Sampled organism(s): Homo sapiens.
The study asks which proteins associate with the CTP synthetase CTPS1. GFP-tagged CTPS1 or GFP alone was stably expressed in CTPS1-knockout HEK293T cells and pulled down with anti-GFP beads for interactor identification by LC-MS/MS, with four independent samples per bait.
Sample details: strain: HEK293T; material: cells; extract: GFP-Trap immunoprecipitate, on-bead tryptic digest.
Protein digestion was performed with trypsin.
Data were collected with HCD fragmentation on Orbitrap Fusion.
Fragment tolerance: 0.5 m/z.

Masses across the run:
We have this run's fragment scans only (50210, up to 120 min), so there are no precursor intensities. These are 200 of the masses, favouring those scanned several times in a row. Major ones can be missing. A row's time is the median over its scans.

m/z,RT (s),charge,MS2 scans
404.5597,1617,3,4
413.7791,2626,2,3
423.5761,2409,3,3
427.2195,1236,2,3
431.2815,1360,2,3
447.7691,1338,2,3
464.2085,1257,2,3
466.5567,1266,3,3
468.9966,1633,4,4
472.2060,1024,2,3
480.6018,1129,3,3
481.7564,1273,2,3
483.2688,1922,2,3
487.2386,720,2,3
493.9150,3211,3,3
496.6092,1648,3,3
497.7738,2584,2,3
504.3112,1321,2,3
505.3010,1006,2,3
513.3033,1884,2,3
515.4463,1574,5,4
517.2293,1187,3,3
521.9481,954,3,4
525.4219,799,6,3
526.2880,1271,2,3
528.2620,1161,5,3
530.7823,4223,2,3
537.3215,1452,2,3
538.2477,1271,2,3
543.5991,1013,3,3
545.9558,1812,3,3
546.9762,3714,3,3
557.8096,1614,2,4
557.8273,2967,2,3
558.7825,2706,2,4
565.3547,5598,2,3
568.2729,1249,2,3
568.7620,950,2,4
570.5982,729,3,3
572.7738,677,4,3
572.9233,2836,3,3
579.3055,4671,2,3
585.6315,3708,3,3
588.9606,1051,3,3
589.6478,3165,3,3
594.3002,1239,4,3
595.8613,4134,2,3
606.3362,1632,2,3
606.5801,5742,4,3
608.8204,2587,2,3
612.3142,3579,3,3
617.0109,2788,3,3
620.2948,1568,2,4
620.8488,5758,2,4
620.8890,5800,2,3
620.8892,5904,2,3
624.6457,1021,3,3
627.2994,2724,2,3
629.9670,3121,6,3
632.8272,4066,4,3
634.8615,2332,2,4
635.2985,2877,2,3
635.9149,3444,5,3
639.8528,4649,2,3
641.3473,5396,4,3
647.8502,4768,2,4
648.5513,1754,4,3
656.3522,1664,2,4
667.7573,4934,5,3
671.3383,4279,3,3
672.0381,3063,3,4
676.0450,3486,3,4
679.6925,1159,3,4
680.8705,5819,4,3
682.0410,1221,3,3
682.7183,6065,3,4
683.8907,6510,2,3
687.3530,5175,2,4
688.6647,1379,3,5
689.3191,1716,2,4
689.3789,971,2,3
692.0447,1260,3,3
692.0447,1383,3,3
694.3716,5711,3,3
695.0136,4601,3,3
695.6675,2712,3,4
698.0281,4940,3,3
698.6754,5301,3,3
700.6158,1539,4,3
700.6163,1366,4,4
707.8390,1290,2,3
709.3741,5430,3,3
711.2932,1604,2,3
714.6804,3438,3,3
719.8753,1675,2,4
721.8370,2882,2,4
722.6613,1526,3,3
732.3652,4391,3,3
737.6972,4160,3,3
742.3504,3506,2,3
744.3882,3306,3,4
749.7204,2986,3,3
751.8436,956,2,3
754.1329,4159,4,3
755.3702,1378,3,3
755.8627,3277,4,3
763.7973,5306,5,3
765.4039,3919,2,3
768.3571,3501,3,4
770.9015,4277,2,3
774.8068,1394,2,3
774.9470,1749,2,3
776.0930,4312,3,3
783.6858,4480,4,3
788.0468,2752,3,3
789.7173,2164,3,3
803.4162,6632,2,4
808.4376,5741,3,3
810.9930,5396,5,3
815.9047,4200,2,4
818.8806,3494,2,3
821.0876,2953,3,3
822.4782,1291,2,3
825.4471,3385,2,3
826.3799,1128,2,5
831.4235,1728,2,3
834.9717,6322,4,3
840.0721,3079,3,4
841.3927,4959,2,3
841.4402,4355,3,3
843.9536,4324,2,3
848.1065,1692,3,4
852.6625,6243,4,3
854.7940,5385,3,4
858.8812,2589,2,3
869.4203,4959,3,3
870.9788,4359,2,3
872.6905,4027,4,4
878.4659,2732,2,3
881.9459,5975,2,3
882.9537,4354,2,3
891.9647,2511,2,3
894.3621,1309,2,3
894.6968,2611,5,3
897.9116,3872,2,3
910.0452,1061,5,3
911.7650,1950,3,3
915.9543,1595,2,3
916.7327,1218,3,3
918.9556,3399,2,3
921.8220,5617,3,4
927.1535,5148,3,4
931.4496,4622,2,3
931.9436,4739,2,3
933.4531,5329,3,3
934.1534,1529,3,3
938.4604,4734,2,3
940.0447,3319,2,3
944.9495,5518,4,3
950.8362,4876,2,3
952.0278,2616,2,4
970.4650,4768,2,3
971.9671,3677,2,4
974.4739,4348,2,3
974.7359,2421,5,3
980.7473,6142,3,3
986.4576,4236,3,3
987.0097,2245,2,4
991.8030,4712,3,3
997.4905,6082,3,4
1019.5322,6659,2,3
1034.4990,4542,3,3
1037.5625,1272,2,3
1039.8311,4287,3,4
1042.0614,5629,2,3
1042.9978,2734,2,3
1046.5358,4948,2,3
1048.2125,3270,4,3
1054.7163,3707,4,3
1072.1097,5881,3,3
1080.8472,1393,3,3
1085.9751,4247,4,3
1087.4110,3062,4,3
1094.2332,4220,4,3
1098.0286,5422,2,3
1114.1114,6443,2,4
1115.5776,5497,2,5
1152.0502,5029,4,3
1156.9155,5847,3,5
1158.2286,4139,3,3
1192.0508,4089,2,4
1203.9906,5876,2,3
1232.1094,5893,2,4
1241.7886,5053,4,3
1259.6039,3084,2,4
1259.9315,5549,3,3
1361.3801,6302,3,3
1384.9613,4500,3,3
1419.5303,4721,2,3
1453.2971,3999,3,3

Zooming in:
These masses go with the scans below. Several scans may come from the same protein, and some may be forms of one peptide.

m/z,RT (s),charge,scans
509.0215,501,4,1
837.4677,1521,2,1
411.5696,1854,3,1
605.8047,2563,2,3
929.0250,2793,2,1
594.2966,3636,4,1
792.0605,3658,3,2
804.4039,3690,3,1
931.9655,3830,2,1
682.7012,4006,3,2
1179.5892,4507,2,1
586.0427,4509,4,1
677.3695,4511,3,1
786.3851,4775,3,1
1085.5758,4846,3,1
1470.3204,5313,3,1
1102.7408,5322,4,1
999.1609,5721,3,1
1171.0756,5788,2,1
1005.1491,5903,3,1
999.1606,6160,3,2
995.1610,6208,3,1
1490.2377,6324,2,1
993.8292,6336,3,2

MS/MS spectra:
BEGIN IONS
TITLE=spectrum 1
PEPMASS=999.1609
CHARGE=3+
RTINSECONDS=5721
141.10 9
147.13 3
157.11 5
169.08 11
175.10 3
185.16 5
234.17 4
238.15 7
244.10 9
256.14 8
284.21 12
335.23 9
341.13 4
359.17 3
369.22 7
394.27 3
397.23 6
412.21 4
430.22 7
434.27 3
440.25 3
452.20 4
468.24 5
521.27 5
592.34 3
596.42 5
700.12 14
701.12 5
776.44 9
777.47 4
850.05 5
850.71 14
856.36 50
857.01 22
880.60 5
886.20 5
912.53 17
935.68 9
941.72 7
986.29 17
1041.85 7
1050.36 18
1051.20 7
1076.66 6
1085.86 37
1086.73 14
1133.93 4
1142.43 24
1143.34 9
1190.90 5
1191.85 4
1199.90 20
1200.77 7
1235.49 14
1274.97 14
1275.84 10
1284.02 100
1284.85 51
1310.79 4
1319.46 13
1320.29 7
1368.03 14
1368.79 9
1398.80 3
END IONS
Peptide: SSSPAPADIAQTVQEDLRTFSW(+15.99)ASVTSK - favoured
Identified fragments: 335.23 y3, 434.27 y4, 521.27 y5, 592.34 y6, 1398.80 y12, 700.12 y12^2+, 886.20 y15^2+, 935.68 y16^2+, 986.29 y17^2+, 1050.36 y18^2+, 1085.86 y19^2+, 1142.43 y20^2+, 1199.90 y21^2+, 1235.49 y22^2+, 1284.02 y23^2+, 1319.46 y24^2+, 1368.03 y25^2+, 912.53 y25^3+, 175.10 b2, 359.17 b4, 430.22 b5, 776.44 y7-H2O, 1076.66 y19-H2O^2+, 157.11 b2-H2O, 244.10 b3-H2O, 341.13 b4-H2O, 412.21 b5-H2O, 856.36 b17^2+ or y23^3+, 1274.97 y23-H2O^2+ or y23-NH3^2+

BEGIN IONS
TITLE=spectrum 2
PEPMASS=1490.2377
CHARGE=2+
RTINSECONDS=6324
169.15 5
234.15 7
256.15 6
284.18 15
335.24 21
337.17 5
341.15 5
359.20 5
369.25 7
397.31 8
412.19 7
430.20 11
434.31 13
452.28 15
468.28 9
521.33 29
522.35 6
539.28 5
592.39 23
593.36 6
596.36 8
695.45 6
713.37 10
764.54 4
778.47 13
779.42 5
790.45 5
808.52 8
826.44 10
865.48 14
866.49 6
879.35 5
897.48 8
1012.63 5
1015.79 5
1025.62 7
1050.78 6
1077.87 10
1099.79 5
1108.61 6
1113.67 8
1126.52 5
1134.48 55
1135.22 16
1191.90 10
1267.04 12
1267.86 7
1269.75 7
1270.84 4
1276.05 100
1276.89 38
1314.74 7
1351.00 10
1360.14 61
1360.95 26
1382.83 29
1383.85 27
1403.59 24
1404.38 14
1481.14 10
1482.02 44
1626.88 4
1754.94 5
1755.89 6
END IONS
Peptide: SSSPAPADIAQTVQEDLRTFSWASVTSK - secure
Identified fragments: 335.24 y3, 434.31 y4, 521.33 y5, 592.39 y6, 778.47 y7, 865.48 y8, 1012.63 y9, 1113.67 y10, 1269.75 y11, 1382.83 y12, 1626.88 y14, 1754.94 y15, 1077.87 y19^2+, 1134.48 y20^2+, 1191.90 y21^2+, 1276.05 y23^2+, 1360.14 y25^2+, 1403.59 y26^2+, 359.20 b4, 430.20 b5, 713.37 b8, 826.44 b9, 897.48 b10, 1025.62 b11, 1126.52 b12, 1351.00 y25-H2O^2+, 341.15 b4-H2O, 412.19 b5-H2O, 695.45 b8-H2O, 808.52 b9-H2O, 879.35 b10-H2O, 1108.61 b12-H2O, 1481.14 precursor-H2O^2+, 522.35 y5 13C, 593.36 y6 13C, 779.42 y7 13C, 866.49 y8 13C, 1270.84 y11 13C, 1383.85 y12 13C, 1755.89 y15 13C

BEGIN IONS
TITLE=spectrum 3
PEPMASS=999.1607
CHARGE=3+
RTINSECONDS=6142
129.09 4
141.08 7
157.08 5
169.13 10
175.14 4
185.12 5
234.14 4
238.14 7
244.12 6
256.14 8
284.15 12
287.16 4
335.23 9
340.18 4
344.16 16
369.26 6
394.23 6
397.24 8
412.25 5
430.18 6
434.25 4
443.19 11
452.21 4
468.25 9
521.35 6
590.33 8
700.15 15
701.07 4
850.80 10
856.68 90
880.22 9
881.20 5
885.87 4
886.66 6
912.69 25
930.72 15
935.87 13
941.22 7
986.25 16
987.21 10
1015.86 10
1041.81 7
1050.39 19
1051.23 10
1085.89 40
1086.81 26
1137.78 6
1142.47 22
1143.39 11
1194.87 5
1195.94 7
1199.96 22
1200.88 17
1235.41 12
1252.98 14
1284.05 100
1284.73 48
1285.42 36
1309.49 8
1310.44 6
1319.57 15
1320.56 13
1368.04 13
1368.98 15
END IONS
Compared with scan 2, this peptide measures about 16.00 Da heavier. Recurring here: scan 2's b5, y3, y4 and y5. Shifted by that mass, divided by the ion's charge: that scan's y11 to 1285.42, y19^2+ to 1085.89, y20^2+ to 1142.47, y21^2+ to 1199.96, y23^2+ to 1284.05.
Peptide: SSSPAPADIAQTVQEDLRTFSW(+15.99)ASVTSK - favoured
Identified fragments: 335.23 y3, 434.25 y4, 521.35 y5, 1285.42 y11, 700.15 y12^2+, 885.87 y15^2+, 935.87 y16^2+, 986.25 y17^2+, 1050.39 y18^2+, 1085.89 y19^2+, 1142.47 y20^2+, 1199.96 y21^2+, 1235.41 y22^2+, 1284.05 y23^2+, 1319.57 y24^2+, 1368.04 y25^2+, 941.22 y26^3+, 175.14 b2, 430.18 b5, 129.09 y1-H2O, 157.08 b2-H2O, 244.12 b3-H2O, 412.25 b5-H2O

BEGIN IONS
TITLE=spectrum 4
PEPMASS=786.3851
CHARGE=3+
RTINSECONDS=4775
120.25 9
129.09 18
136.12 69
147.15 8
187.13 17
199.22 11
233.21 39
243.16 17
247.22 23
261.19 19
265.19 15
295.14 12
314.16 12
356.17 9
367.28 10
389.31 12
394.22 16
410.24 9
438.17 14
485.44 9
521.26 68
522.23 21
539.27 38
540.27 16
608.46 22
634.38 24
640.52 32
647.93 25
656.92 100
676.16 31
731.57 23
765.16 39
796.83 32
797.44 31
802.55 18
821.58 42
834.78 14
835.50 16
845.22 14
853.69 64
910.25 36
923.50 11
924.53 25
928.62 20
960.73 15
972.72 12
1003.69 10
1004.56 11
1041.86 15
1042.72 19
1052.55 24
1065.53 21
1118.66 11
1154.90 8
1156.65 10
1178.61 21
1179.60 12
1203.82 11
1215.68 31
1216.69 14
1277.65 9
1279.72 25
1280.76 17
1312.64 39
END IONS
Peptide: (-17.03)-QYYTLLNQAPDM(+15.99)LHRFYGK - secure
Identified fragments: 147.15 y1, 367.28 y3, 1279.72 y10, 640.52 y10^2+, 676.16 y11^2+, 796.83 y13^2+, 853.69 y14^2+, 910.25 y15^2+, 960.73 y16^2+, 438.17 b3, 539.27 b4, 187.13 y2-NH3, 521.26 b4-H2O, 634.38 b5-H2O, 835.50 b14-H2O^2+, 247.22 a2, 410.24 a3, 120.25 immonium F, 136.12 immonium Y, 522.23 b4-H2O 13C, 540.27 b4 13C, 1280.76 y10 13C

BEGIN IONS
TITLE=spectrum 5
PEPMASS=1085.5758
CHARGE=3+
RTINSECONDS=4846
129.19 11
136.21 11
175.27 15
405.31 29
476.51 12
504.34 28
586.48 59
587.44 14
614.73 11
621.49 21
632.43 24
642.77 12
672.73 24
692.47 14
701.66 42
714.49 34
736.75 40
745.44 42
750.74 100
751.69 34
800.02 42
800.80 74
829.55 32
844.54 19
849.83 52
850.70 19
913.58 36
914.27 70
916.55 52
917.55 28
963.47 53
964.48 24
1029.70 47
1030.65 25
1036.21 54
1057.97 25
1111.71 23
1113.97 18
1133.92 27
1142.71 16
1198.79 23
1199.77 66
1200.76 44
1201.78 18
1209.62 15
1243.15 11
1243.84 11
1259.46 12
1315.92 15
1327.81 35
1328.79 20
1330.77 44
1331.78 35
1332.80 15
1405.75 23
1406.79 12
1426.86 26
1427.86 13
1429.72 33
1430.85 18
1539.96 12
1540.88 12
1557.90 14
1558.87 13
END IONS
Peptide: IRHVDAHATLNDGVVVQVMGLLSNNNQALR - secure
Identified fragments: 175.27 y1, 916.55 y8, 1029.70 y9, 1142.71 y10, 1199.77 y11, 1330.77 y12, 1429.72 y13, 1557.90 y14, 621.49 b5, 692.47 b6, 672.73 b12^2+, 750.74 b14^2+, 800.02 b15^2+, 849.83 b16^2+, 913.58 b17^2+, 963.47 b18^2+, 642.77 b18^3+, 1113.97 b21^2+, 1327.81 b25^2+, 1539.96 y14-H2O, 829.55 y7 or b7, 917.55 y8 13C, 1030.65 y9 13C, 1200.76 y11 13C, 1331.78 y12 13C, 1430.85 y13 13C, 1558.87 y14 13C

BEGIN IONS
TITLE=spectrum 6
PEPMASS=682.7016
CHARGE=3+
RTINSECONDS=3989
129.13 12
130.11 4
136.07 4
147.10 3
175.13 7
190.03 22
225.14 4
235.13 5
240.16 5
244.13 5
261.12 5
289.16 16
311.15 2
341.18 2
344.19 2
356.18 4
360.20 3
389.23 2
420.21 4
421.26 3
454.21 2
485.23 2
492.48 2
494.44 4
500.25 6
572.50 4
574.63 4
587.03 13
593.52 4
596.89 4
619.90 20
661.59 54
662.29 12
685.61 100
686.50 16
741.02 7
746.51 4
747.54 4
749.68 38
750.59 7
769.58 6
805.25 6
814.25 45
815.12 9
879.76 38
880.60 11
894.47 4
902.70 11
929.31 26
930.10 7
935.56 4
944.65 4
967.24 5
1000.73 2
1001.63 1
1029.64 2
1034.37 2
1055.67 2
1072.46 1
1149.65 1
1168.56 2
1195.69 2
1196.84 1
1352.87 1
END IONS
Peptide: (+42.01)-M(+15.99)VMEKPSPLLVGREFVR - secure
Identified fragments: 175.13 y1, 593.52 y10^2+, 685.61 y12^2+, 749.68 y13^2+, 814.25 y14^2+, 879.76 y15^2+, 587.03 y15^3+, 929.31 y16^2+, 619.90 y16^3+, 190.03 b1, 289.16 b2, 420.21 b3, 261.12 a2, 662.29 b12-NH3^2+ or b12-H2O^2+

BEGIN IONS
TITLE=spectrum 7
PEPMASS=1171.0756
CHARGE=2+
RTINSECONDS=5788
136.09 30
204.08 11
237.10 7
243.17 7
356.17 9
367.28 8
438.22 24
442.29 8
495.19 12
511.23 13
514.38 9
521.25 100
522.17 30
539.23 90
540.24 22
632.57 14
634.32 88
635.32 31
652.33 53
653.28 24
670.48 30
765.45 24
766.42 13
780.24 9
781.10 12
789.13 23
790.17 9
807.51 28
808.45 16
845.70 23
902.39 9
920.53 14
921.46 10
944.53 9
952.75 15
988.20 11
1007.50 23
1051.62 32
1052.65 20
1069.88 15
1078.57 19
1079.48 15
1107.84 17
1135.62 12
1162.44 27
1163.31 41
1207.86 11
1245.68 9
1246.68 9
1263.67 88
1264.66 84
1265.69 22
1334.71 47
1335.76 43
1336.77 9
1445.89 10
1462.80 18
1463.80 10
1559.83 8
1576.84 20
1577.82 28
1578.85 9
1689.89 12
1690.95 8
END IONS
Against scan 4, the neutral mass is about 16.00 Da lighter. Recurring here: that scan's b3, b4 and y3. Shifted by that mass, divided by the ion's charge: that scan's y10 to 1263.67, y10^2+ to 632.57, y13^2+ to 789.13, y14^2+ to 845.70, y16^2+ to 952.75.
Peptide: (-17.03)-QYYTLLNQAPDMLHRFYGK - secure
Identified fragments: 204.08 y2, 367.28 y3, 514.38 y4, 670.48 y5, 807.51 y6, 920.53 y7, 1051.62 y8, 1263.67 y10, 632.57 y10^2+, 1334.71 y11, 1462.80 y12, 1576.84 y13, 789.13 y13^2+, 1689.89 y14, 845.70 y14^2+, 952.75 y16^2+, 438.22 b3, 539.23 b4, 652.33 b5, 765.45 b6, 1007.50 b8, 1078.57 b9, 988.20 b16^2+, 1245.68 y10-H2O, 1559.83 y13-NH3, 521.25 b4-H2O, 634.32 b5-H2O, 511.23 a4, 1162.44 precursor-H2O^2+, 136.09 immonium Y, 540.24 b4 13C, 635.32 b5-H2O 13C, 653.28 b5 13C, 766.42 b6 13C, 808.45 y6 13C, 921.46 y7 13C, 1052.65 y8 13C, 1079.48 b9 13C, 1264.66 y10 13C, 1335.76 y11 13C, 1463.80 y12 13C, 1690.95 y14 13C

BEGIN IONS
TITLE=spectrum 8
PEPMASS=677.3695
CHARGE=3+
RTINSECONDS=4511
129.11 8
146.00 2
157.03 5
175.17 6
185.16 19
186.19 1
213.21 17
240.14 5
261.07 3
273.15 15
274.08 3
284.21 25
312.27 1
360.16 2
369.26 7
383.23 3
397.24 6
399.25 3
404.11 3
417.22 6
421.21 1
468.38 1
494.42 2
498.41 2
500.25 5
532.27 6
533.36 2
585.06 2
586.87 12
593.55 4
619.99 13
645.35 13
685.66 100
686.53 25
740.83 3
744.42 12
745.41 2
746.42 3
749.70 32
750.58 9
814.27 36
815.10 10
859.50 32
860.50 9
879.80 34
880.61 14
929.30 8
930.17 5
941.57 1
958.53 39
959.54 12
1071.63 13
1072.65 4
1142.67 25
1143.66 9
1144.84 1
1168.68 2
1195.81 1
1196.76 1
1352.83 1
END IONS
Against scan 6, this peptide measures about 16.00 Da lighter. Recurring here: that scan's y10^2+, y12^2+, y13^2+, y14^2+, y15^2+, y15^3+, y16^2+ and y16^3+. Moved by the same mass: that scan's b2 to 273.15, b3 to 404.11.
Peptide: (+42.01)-MVMEKPSPLLVGREFVR - secure
Identified fragments: 175.17 y1, 421.21 y3, 593.55 y10^2+, 685.66 y12^2+, 749.70 y13^2+, 500.25 y13^3+, 814.27 y14^2+, 879.80 y15^2+, 586.87 y15^3+, 929.30 y16^2+, 619.99 y16^3+, 273.15 b2, 404.11 b3, 1168.68 b10, 157.03 y1-H2O, 532.27 y4-H2O, 746.42 y6-NH3, 958.53 y8-NH3, 1071.63 y9-NH3, 959.54 y8-NH3 13C, 1072.65 y9-NH3 13C

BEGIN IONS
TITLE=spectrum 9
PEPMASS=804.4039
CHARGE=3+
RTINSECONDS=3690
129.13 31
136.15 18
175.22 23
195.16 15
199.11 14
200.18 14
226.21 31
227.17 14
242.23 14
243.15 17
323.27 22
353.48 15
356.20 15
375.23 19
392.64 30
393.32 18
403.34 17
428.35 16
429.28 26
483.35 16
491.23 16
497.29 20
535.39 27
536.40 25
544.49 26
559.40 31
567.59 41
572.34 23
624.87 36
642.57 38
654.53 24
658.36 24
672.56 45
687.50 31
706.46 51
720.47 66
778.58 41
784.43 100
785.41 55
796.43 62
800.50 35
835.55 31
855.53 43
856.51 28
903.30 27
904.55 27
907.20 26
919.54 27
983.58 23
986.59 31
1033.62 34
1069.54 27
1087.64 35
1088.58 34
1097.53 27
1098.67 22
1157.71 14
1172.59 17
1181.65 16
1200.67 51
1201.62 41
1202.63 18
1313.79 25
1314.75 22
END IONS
Peptide: EFVRQYYTLLNQAPDM(+15.99)LHR selected as M+1 - secure
Identified fragments: 175.22 y1, 572.34 y4, 687.50 y5, 784.43 y6, 855.53 y7, 428.35 y7^2+, 983.58 y8, 1097.53 y9, 986.59 b7, 1087.64 b8, 544.49 b8^2+, 1200.67 b9, 1313.79 b10, 778.58 b12^2+, 1069.54 b8-H2O, 136.15 immonium Y, 785.41 y6 13C, 856.51 y7 13C, 1098.67 y9 13C, 1201.62 b9 13C, 1314.75 b10 13C

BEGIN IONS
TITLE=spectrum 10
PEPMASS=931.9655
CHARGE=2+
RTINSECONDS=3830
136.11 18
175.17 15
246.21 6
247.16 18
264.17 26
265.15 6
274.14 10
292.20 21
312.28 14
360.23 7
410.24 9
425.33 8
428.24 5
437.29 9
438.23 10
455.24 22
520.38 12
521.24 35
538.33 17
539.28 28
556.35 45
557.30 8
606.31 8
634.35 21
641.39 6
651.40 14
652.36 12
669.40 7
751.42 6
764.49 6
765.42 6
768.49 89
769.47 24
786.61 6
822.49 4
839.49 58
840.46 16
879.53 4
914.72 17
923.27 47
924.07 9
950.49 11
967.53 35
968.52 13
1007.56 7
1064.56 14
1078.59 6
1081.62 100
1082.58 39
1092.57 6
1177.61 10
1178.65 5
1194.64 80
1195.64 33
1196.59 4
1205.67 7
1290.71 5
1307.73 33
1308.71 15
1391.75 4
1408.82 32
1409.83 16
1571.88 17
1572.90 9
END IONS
Peptide: QYYTLLNQAPDMLHR - secure
Identified fragments: 175.17 y1, 312.28 y2, 425.33 y3, 768.49 y6, 839.49 y7, 967.53 y8, 1081.62 y9, 1194.64 y10, 1307.73 y11, 1408.82 y12, 1571.88 y13, 786.61 y13^2+, 292.20 b2, 455.24 b3, 669.40 b5, 751.42 y6-NH3, 822.49 y7-NH3, 950.49 y8-NH3, 1064.56 y9-NH3, 1177.61 y10-NH3, 1391.75 y12-NH3, 274.14 b2-H2O, 437.29 b3-H2O, 438.23 b3-NH3, 539.28 b4-NH3, 651.40 b5-H2O, 764.49 b6-H2O, 879.53 b7-NH3, 1007.56 b8-NH3, 1078.59 b9-NH3, 264.17 a2, 641.39 a5, 538.33 b4-H2O or y4-H2O, 556.35 y4 or b4, 923.27 precursor-H2O^2+, 136.11 immonium Y, 769.47 y6 13C, 840.46 y7 13C, 968.52 y8 13C, 1082.58 y9 13C, 1178.65 y10-NH3 13C, 1195.64 y10 13C, 1308.71 y11 13C, 1409.83 y12 13C, 1572.90 y13 13C

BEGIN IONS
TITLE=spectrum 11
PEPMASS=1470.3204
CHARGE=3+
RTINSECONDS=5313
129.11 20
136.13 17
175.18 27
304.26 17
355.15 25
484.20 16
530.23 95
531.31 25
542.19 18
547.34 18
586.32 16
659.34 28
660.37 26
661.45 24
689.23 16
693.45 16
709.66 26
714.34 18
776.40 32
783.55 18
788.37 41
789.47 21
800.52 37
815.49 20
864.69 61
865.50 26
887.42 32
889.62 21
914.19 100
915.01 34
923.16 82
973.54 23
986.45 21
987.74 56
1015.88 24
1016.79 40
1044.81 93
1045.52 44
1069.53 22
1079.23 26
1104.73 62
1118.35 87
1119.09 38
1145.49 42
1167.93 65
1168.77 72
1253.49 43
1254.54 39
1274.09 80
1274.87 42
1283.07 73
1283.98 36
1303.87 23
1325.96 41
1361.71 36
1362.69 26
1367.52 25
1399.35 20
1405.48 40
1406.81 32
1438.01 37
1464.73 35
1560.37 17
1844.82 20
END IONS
Peptide: FYVHNDIFRYQDEVFGGFVTEPQEESEEEVEEPEER selected as M+1 - uncertain or FYVHNDIFRYQ(+0.98)DEVFGGFVTEPQEESEEEVEEPEER - uncertain
Identified fragments (top candidate): 175.18 y1, 304.26 y2, 530.23 y4, 659.34 y5, 788.37 y6, 887.42 y7, 1145.49 y9, 1361.71 y11, 1844.82 y15, 923.16 y15^2+, 1405.48 y24^2+, 547.34 b4, 776.40 b6, 889.62 b7, 864.69 b13^2+, 914.19 b14^2+, 1015.88 b16^2+, 1044.81 b17^2+, 1118.35 b18^2+, 1167.93 b19^2+, 1283.07 b21^2+, 973.54 b24^3+, 1045.52 b26^3+, 1325.96 b33^3+, 987.74 b15^2+ or y16^2+, 1016.79 b25^3+ or y8, 136.13 immonium Y, 531.31 y4 13C, 789.47 y6 13C, 1362.69 y11 13C

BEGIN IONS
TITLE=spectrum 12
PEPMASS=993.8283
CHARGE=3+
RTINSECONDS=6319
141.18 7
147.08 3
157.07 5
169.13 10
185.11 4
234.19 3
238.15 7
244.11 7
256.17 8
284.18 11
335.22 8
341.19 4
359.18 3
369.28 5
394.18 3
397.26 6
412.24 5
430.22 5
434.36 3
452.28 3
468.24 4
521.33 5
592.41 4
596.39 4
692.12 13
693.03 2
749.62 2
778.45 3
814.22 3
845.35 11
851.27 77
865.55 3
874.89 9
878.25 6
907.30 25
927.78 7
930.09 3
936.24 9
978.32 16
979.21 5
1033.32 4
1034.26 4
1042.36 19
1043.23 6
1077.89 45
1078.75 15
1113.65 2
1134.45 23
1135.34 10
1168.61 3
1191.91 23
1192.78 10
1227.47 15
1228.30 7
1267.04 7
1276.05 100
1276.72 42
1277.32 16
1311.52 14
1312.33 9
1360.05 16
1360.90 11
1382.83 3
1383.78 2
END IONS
The same neutral mass as scan 2, in a different charge state and at about the same time. Recurring here: scan 2's y8, y10, y12, y19^2+, y20^2+, y21^2+, y23^2+ and y25^2+.
Peptide: SSSPAPADIAQTVQEDLRTFSWASVTSK - secure
Identified fragments: 335.22 y3, 434.36 y4, 521.33 y5, 592.41 y6, 778.45 y7, 865.55 y8, 1113.65 y10, 1382.83 y12, 692.12 y12^2+, 749.62 y13^2+, 814.22 y14^2+, 878.25 y15^2+, 927.78 y16^2+, 978.32 y17^2+, 1042.36 y18^2+, 1077.89 y19^2+, 1134.45 y20^2+, 1191.91 y21^2+, 1227.47 y22^2+, 1276.05 y23^2+, 1311.52 y24^2+, 874.89 y24^3+, 1360.05 y25^2+, 936.24 y26^3+, 359.18 b4, 430.22 b5, 157.07 b2-H2O, 244.11 b3-H2O, 341.19 b4-H2O, 412.24 b5-H2O, 1383.78 y12 13C

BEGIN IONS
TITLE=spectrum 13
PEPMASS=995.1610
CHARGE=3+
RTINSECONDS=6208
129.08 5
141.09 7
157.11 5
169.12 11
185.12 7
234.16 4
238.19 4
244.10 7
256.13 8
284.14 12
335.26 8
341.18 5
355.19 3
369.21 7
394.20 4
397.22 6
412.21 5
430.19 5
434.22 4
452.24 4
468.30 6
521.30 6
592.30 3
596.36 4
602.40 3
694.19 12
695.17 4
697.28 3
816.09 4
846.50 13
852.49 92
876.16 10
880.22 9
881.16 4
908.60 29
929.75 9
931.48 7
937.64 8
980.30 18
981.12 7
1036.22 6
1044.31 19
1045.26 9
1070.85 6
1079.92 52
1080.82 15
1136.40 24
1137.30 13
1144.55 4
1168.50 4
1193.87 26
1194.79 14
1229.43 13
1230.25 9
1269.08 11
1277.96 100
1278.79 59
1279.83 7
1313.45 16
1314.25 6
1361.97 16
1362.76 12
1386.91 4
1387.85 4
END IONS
Relative to scan 12, this peptide measures about 4.00 Da heavier. Shared peaks include that scan's b5, y3, y4, y5 and y6. Shifted by that mass, divided by the ion's charge: that scan's y12 to 1386.91, y12^2+ to 694.19, y14^2+ to 816.09, y15^2+ to 880.22, y16^2+ to 929.75.
Peptide: SSSPAPADIAQTVQEDLRTFSW(+3.99)ASVTSK - favoured
Identified fragments: 335.26 y3, 434.22 y4, 521.30 y5, 592.30 y6, 1386.91 y12, 694.19 y12^2+, 816.09 y14^2+, 880.22 y15^2+, 929.75 y16^2+, 980.30 y17^2+, 1044.31 y18^2+, 1079.92 y19^2+, 1136.40 y20^2+, 1193.87 y21^2+, 1229.43 y22^2+, 1277.96 y23^2+, 1313.45 y24^2+, 876.16 y24^3+, 1361.97 y25^2+, 430.19 b5, 129.08 y1-H2O, 157.11 b2-H2O, 244.10 b3-H2O, 341.18 b4-H2O, 412.21 b5-H2O, 852.49 y23^3+ or y8-NH3, 1269.08 y23-NH3^2+ or y23-H2O^2+, 1387.85 y12 13C

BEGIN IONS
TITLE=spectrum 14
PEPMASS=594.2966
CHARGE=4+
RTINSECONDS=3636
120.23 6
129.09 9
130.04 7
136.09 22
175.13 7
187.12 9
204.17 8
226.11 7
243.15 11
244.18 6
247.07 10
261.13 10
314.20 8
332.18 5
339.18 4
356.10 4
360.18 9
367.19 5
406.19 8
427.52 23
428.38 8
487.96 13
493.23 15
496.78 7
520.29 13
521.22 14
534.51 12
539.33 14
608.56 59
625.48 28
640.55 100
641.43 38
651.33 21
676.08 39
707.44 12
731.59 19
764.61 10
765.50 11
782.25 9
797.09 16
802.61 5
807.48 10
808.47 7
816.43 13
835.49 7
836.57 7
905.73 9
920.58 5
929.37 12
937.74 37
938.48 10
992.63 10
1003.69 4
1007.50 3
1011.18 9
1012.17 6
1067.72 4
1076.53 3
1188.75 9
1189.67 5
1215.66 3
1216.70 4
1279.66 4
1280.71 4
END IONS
Relative to scan 4, this peptide measures about 17.02 Da heavier. Recurring here: scan 4's y3, y10, y10^2+, y11^2+ and y13^2+.
Peptide: QYYTLLNQAPDM(+15.99)LHRFYGK - secure
Identified fragments: 204.17 y2, 367.19 y3, 807.48 y6, 920.58 y7, 1067.72 y8, 534.51 y8^2+, 1279.66 y10, 640.55 y10^2+, 427.52 y10^3+, 676.08 y11^2+, 797.09 y13^2+, 782.25 b6, 129.09 y1-H2O, 187.12 y2-NH3, 651.33 b5-H2O, 765.50 b6-NH3, 1007.50 b8-NH3, 539.33 b9-H2O^2+ or b4-NH3, 120.23 immonium F, 136.09 immonium Y, 1280.71 y10 13C

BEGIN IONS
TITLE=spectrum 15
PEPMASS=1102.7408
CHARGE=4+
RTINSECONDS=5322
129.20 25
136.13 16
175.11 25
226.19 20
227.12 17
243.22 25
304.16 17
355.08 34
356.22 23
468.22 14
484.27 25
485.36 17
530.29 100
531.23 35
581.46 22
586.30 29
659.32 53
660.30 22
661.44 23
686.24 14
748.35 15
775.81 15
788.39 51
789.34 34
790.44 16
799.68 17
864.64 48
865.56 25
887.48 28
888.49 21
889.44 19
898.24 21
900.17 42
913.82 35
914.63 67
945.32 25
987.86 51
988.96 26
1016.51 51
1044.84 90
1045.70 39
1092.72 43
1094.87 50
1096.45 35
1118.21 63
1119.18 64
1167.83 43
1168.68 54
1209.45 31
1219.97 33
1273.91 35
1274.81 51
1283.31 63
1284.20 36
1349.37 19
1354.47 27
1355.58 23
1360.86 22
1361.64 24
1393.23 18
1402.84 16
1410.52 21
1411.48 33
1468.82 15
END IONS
Peptide: FYVHNDIFRYQDEVFGGFVTEPQEESEEEVEEPEER - secure
Identified fragments: 175.11 y1, 304.16 y2, 530.29 y4, 659.32 y5, 788.39 y6, 887.48 y7, 1016.51 y8, 1361.64 y11, 661.44 b5, 864.64 b13^2+, 1118.21 b18^2+, 1167.83 b19^2+, 748.35 a6, 136.13 immonium Y, 531.23 y4 13C, 660.30 y5 13C

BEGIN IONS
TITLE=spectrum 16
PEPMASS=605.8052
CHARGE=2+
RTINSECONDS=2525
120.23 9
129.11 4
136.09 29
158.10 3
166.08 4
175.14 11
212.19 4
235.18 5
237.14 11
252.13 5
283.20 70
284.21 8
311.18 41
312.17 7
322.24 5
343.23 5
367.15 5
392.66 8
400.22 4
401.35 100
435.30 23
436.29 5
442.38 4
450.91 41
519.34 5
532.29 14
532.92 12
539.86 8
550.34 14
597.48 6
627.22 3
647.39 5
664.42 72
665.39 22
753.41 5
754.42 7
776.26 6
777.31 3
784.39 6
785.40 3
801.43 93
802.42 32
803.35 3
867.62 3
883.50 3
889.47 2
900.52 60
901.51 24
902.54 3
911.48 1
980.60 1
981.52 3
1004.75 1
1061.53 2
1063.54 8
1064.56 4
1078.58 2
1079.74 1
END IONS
Peptide: FYVHNDIFR - secure
Identified fragments: 175.14 y1, 322.24 y2, 435.30 y3, 550.34 y4, 664.42 y5, 801.43 y6, 401.35 y6^2+, 900.52 y7, 450.91 y7^2+, 1063.54 y8, 311.18 b2, 776.26 b6, 889.47 b7, 158.10 y1-NH3, 647.39 y5-NH3, 784.39 y6-NH3, 883.50 y7-NH3, 283.20 a2, 519.34 a4, 532.29 y4-H2O or y8^2+, 136.09 immonium Y, 436.29 y3 13C, 665.39 y5 13C, 777.31 b6 13C, 785.40 y6-NH3 13C, 802.42 y6 13C, 901.51 y7 13C, 1064.56 y8 13C

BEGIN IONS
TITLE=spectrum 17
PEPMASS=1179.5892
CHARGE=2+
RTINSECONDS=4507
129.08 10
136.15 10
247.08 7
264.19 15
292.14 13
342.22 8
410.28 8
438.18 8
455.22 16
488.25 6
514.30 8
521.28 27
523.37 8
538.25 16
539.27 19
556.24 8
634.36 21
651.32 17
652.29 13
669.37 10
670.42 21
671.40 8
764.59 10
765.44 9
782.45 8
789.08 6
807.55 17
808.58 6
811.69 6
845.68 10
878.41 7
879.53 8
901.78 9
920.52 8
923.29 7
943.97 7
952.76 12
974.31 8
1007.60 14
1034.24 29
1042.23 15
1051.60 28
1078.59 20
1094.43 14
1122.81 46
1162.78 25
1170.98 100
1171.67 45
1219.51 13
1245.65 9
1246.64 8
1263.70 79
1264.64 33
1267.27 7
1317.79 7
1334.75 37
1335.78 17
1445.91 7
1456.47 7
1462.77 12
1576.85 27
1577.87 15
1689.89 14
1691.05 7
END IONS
Compared with scan 14, this peptide measures about 15.99 Da lighter. Shared peaks include scan 14's b6, y6 and y7. Moved by the same mass, divided by the ion's charge: that scan's y8 to 1051.60, y10 to 1263.70, y13^2+ to 789.08.
Peptide: QYYTLLNQAPDMLHRFYGK - secure
Identified fragments: 514.30 y4, 670.42 y5, 807.55 y6, 920.52 y7, 1051.60 y8, 1263.70 y10, 1334.75 y11, 1462.77 y12, 1576.85 y13, 789.08 y13^2+, 1689.89 y14, 845.68 y14^2+, 952.76 y16^2+, 1034.24 y17^2+, 292.14 b2, 455.22 b3, 556.24 b4, 669.37 b5, 782.45 b6, 129.08 y1-H2O, 1245.65 y10-H2O, 1317.79 y11-NH3, 438.18 b3-NH3, 538.25 b4-H2O, 539.27 b4-NH3, 651.32 b5-H2O, 764.59 b6-H2O, 878.41 b7-H2O, 879.53 b7-NH3, 1007.60 b8-NH3, 1078.59 b9-NH3, 264.19 a2, 1170.98 precursor-H2O^2+, 136.15 immonium Y, 671.40 y5 13C, 808.58 y6 13C, 1264.64 y10 13C, 1335.78 y11 13C, 1577.87 y13 13C, 1691.05 y14 13C

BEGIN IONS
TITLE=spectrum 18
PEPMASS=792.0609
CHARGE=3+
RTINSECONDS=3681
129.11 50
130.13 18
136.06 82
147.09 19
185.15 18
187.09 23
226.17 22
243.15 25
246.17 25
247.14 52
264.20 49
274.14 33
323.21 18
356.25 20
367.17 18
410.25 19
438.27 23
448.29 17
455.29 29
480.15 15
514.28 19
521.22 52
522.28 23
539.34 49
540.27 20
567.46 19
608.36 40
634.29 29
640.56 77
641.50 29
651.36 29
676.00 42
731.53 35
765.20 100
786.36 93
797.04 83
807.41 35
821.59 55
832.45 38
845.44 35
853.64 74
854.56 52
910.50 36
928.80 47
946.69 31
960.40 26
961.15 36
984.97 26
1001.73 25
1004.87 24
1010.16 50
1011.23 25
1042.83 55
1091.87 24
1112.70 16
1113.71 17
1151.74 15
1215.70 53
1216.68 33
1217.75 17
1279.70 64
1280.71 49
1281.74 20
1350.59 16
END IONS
The same neutral mass as scan 14, in a different charge state. The peaks in common include that scan's y3, y6, y10, y10^2+, y11^2+ and y13^2+.
Peptide: QYYTLLNQAPDM(+15.99)LHRFYGK - secure
Identified fragments: 147.09 y1, 367.17 y3, 514.28 y4, 807.41 y6, 1279.70 y10, 640.56 y10^2+, 1350.59 y11, 676.00 y11^2+, 797.04 y13^2+, 853.64 y14^2+, 960.40 y16^2+, 455.29 b3, 1004.87 b16^2+, 129.11 y1-H2O, 187.09 y2-NH3, 274.14 b2-H2O, 438.27 b3-NH3, 651.36 b5-H2O, 264.20 a2, 539.34 b9-H2O^2+ or b4-NH3, 786.36 precursor-H2O^3+, 136.06 immonium Y, 1280.71 y10 13C

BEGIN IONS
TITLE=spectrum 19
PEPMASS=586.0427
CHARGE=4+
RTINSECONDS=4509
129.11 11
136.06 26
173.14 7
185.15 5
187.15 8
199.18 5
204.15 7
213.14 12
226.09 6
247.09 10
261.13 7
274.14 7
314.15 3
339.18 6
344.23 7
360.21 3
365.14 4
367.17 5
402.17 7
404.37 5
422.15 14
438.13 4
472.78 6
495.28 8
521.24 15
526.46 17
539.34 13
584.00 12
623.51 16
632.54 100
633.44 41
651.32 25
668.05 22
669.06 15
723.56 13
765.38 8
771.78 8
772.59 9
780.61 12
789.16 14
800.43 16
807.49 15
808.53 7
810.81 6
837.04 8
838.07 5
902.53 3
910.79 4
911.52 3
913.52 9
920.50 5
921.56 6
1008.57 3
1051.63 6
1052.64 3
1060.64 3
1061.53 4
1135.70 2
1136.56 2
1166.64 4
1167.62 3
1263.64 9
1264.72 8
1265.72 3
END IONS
Same neutral mass as scan 7, in a different charge state, but 21 min earlier. Recurring here: that scan's y2, y3, y6, y7, y8, y10, y10^2+ and y13^2+.
Peptide: (-17.03)-QYYTLLNQAPDMLHRFYGK - secure
Identified fragments: 204.15 y2, 367.17 y3, 807.49 y6, 404.37 y6^2+, 920.50 y7, 1051.63 y8, 1166.64 y9, 584.00 y9^2+, 1263.64 y10, 632.54 y10^2+, 422.15 y10^3+, 668.05 y11^2+, 789.16 y13^2+, 438.13 b3, 539.34 b4, 765.38 b6, 129.11 y1-H2O, 187.15 y2-NH3, 623.51 y10-H2O^2+, 521.24 b4-H2O, 247.09 a2, 526.46 y8^2+ or y13^3+, 136.06 immonium Y, 808.53 y6 13C, 1052.64 y8 13C, 1167.62 y9 13C, 1264.72 y10 13C

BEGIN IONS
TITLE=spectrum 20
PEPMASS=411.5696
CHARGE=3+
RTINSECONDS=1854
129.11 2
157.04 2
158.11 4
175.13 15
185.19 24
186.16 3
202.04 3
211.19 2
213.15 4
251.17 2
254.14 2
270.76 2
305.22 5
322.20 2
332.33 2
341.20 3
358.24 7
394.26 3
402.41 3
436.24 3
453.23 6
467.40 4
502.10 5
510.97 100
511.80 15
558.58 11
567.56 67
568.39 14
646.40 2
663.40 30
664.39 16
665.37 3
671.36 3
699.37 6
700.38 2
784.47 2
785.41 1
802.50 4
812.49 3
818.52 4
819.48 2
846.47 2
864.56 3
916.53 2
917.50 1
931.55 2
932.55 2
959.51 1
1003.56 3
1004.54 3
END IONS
Peptide: VLSNRPIMFR - secure
Identified fragments: 175.13 y1, 322.20 y2, 453.23 y3, 663.40 y5, 332.33 y5^2+, 467.40 y7^2+, 510.97 y8^2+, 567.56 y9^2+, 213.15 b2, 157.04 y1-H2O, 158.11 y1-NH3, 305.22 y2-NH3, 436.24 y3-NH3, 558.58 y9-H2O^2+, 185.19 a2, 664.39 y5 13C

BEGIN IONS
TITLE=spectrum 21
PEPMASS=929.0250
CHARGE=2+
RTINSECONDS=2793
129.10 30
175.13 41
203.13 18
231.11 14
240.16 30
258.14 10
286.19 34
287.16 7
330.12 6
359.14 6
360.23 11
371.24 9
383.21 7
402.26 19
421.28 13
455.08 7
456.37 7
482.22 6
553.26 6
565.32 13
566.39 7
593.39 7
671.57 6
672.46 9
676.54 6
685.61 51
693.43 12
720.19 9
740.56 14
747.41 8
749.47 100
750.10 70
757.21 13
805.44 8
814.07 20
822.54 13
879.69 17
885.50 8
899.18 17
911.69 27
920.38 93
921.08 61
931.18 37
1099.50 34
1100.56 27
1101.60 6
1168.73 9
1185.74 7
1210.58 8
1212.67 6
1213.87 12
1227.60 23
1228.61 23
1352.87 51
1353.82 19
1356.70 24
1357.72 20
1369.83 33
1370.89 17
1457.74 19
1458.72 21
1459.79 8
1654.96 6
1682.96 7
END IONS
Relative to scan 8, this peptide measures about 173.05 Da lighter. Shared peaks include that scan's y1, y3, y10^2+, y12^2+, y13^2+, y14^2+ and y15^2+. Moved by the same mass: scan 8's b3 to 231.11 (b2 here).
Peptide: VMEKPSPLLVGREFVR - probable
Identified fragments: 175.13 y1, 421.28 y3, 1185.74 y10, 593.39 y10^2+, 1369.83 y12, 685.61 y12^2+, 749.47 y13^2+, 814.07 y14^2+, 879.69 y15^2+, 231.11 b2, 360.23 b3, 672.46 b6, 1682.96 b15, 1168.73 y10-NH3, 676.54 y12-H2O^2+, 740.56 y13-H2O^2+, 203.13 a2, 1654.96 a15, 920.38 precursor-H2O^2+, 1370.89 y12 13C

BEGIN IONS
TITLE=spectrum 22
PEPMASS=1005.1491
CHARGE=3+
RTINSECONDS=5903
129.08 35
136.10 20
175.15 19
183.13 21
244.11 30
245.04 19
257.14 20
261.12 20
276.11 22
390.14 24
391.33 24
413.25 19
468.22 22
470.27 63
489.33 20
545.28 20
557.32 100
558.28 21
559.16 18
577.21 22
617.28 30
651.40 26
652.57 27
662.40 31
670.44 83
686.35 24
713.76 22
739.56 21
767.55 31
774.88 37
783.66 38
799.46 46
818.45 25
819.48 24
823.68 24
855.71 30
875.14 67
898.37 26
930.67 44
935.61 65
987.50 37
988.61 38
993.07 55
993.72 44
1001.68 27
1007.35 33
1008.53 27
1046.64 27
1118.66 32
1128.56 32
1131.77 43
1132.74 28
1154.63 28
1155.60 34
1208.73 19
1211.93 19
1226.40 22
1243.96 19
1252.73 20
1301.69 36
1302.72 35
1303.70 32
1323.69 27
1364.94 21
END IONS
Peptide: AGGVGGLRVPAPVTMDSFFFGC(+47.98)ELSGHTR - probable
Identified fragments: 175.15 y1, 276.11 y2, 413.25 y3, 470.27 y4, 557.32 y5, 670.44 y6, 799.46 y7, 1007.35 y9, 1154.63 y10, 1301.69 y11, 129.08 b2, 767.55 b9, 935.61 b11, 468.22 b11^2+, 1131.77 b13, 617.28 b14^2+, 783.66 b17^2+, 930.67 b19^2+, 651.40 b8-NH3 or y11^2+, 558.28 y5 13C, 1008.53 y9 13C, 1132.74 b13 13C, 1302.72 y11 13C

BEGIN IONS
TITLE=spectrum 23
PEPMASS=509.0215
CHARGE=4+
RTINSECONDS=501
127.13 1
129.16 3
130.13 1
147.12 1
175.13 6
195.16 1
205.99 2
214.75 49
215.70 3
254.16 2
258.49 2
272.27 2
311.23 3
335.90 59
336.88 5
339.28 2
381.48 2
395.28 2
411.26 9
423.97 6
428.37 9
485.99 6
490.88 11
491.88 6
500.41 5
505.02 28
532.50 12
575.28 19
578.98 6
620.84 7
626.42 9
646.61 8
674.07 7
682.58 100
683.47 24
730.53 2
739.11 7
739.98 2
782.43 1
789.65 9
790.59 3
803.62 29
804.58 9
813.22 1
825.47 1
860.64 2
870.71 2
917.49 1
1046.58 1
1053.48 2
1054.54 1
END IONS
Peptide: GPRPIREAGEQGDIEPRR - secure
Identified fragments: 175.13 y1, 428.37 y3, 214.75 y3^2+, 335.90 y5^2+, 485.99 y8^2+, 578.98 y10^2+, 575.28 y15^3+, 311.23 b3, 339.28 b6^2+, 532.50 b10^2+, 682.58 b13^2+, 739.11 b14^2+, 803.62 b15^2+

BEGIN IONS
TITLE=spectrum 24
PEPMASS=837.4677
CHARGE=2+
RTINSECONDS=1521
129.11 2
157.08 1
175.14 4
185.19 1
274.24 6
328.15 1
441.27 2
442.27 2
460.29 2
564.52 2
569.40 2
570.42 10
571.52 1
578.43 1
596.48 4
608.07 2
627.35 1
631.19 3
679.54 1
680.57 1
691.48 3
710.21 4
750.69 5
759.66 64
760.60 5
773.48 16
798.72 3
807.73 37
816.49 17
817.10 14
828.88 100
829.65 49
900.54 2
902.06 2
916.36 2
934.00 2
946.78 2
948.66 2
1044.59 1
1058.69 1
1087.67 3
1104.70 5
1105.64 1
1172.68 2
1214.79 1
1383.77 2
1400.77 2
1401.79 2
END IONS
Peptide: VLSNRPIMFRGEVR - probable
Identified fragments: 175.14 y1, 274.24 y2, 460.29 y4, 1104.70 y9, 631.19 y10^2+, 570.42 b5, 1058.69 b9, 1214.79 b10, 1400.77 b12, 750.69 b13^2+, 442.27 y4-H2O, 1087.67 y9-NH3, 1383.77 b12-NH3, 185.19 a2, 828.88 precursor-H2O^2+, 571.52 b5 13C, 1105.64 y9 13C, 1401.79 b12 13C

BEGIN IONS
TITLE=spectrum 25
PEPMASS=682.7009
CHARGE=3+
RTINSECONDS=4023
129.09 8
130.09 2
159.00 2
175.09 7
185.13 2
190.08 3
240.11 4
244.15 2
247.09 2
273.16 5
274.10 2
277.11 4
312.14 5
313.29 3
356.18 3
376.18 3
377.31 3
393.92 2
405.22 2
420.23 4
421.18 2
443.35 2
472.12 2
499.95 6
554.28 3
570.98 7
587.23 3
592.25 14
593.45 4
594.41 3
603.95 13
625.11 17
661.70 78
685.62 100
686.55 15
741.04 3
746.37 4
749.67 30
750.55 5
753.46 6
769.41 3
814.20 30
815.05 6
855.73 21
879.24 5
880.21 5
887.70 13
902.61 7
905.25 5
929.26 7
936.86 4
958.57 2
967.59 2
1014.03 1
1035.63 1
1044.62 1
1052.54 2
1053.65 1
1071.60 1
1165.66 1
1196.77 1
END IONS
Same precursor as scan 6. A modification may sit on another residue here, which would move the fragments between the two sites. Recurring here: scan 6's b3, y1, y12^2+, y13^2+ and y14^2+.
Peptide: (+42.01)-MVM(+15.99)EKPSPLLVGREFVR - favoured or (+42.01)-M(+15.99)VMEKPSPLLVGREFVR - outside chance
Identified fragments (top candidate): 175.09 y1, 685.62 y12^2+, 749.67 y13^2+, 814.20 y14^2+, 887.70 y15^2+, 592.25 y15^3+, 273.16 b2, 420.23 b3, 1071.60 b9, 661.70 b12-H2O^2+, 625.11 y16^3+ or b16^3+

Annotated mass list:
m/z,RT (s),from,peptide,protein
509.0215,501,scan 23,GPRPIREAGEQGDIEPRR,G3BP1
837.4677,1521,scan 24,VLSNRPIMFRGEVR,G3BP1
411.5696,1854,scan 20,VLSNRPIMFR,G3BP1
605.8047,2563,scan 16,FYVHNDIFR,G3BP1
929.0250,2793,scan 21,VMEKPSPLLVGREFVR,G3BP1 (or a close relative)
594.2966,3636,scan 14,QYYTLLNQAPDM(+15.99)LHRFYGK,G3BP1
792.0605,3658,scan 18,QYYTLLNQAPDM(+15.99)LHRFYGK,G3BP1
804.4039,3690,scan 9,EFVRQYYTLLNQAPDM(+15.99)LHR selected as M+1,G3BP1
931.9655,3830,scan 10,QYYTLLNQAPDMLHR,G3BP1
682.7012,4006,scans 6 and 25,(+42.01)-M(+15.99)VMEKPSPLLVGREFVR,G3BP1 (or a close relative)
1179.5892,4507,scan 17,QYYTLLNQAPDMLHRFYGK,G3BP1
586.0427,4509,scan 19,(-17.03)-QYYTLLNQAPDMLHRFYGK,G3BP1
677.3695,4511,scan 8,(+42.01)-MVMEKPSPLLVGREFVR,G3BP1 (or a close relative)
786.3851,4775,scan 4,(-17.03)-QYYTLLNQAPDM(+15.99)LHRFYGK,G3BP1
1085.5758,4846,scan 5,IRHVDAHATLNDGVVVQVMGLLSNNNQALR,G3BP1
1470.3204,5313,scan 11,FYVHNDIFRYQDEVFGGFVTEPQEESEEEVEEPEER selected as M+1 (uncertain),G3BP1
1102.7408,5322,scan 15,FYVHNDIFRYQDEVFGGFVTEPQEESEEEVEEPEER,G3BP1
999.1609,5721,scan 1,SSSPAPADIAQTVQEDLRTFSW(+15.99)ASVTSK (uncertain),"G3BP1, if the peptide is right"
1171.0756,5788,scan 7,(-17.03)-QYYTLLNQAPDMLHRFYGK,G3BP1
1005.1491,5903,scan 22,AGGVGGLRVPAPVTMDSFFFGC(+47.98)ELSGHTR,NPM3
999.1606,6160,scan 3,SSSPAPADIAQTVQEDLRTFSW(+15.99)ASVTSK (uncertain),"G3BP1, if the peptide is right"
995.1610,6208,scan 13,SSSPAPADIAQTVQEDLRTFSW(+3.99)ASVTSK (uncertain),"G3BP1, if the peptide is right"
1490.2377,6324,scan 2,SSSPAPADIAQTVQEDLRTFSWASVTSK,G3BP1
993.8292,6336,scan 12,SSSPAPADIAQTVQEDLRTFSWASVTSK,G3BP1

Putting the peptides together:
- Scans 2, 4, 5, 6, 7, 8, 9, 10, 11, 12, 14, 15, 16, 17, 18, 19, 20, 21, 23, 24 and 25: 12 peptides of Ras GTPase-activating protein-binding protein 1 (G3BP1, Q13283). These scans cover residues 1-36, 77-106, 124-159, 230-257, 315-332 and 394-407 of its 466 residues. 2 of the peptides could also come from a close relative. Scans 1, 3 and 13 may belong here too.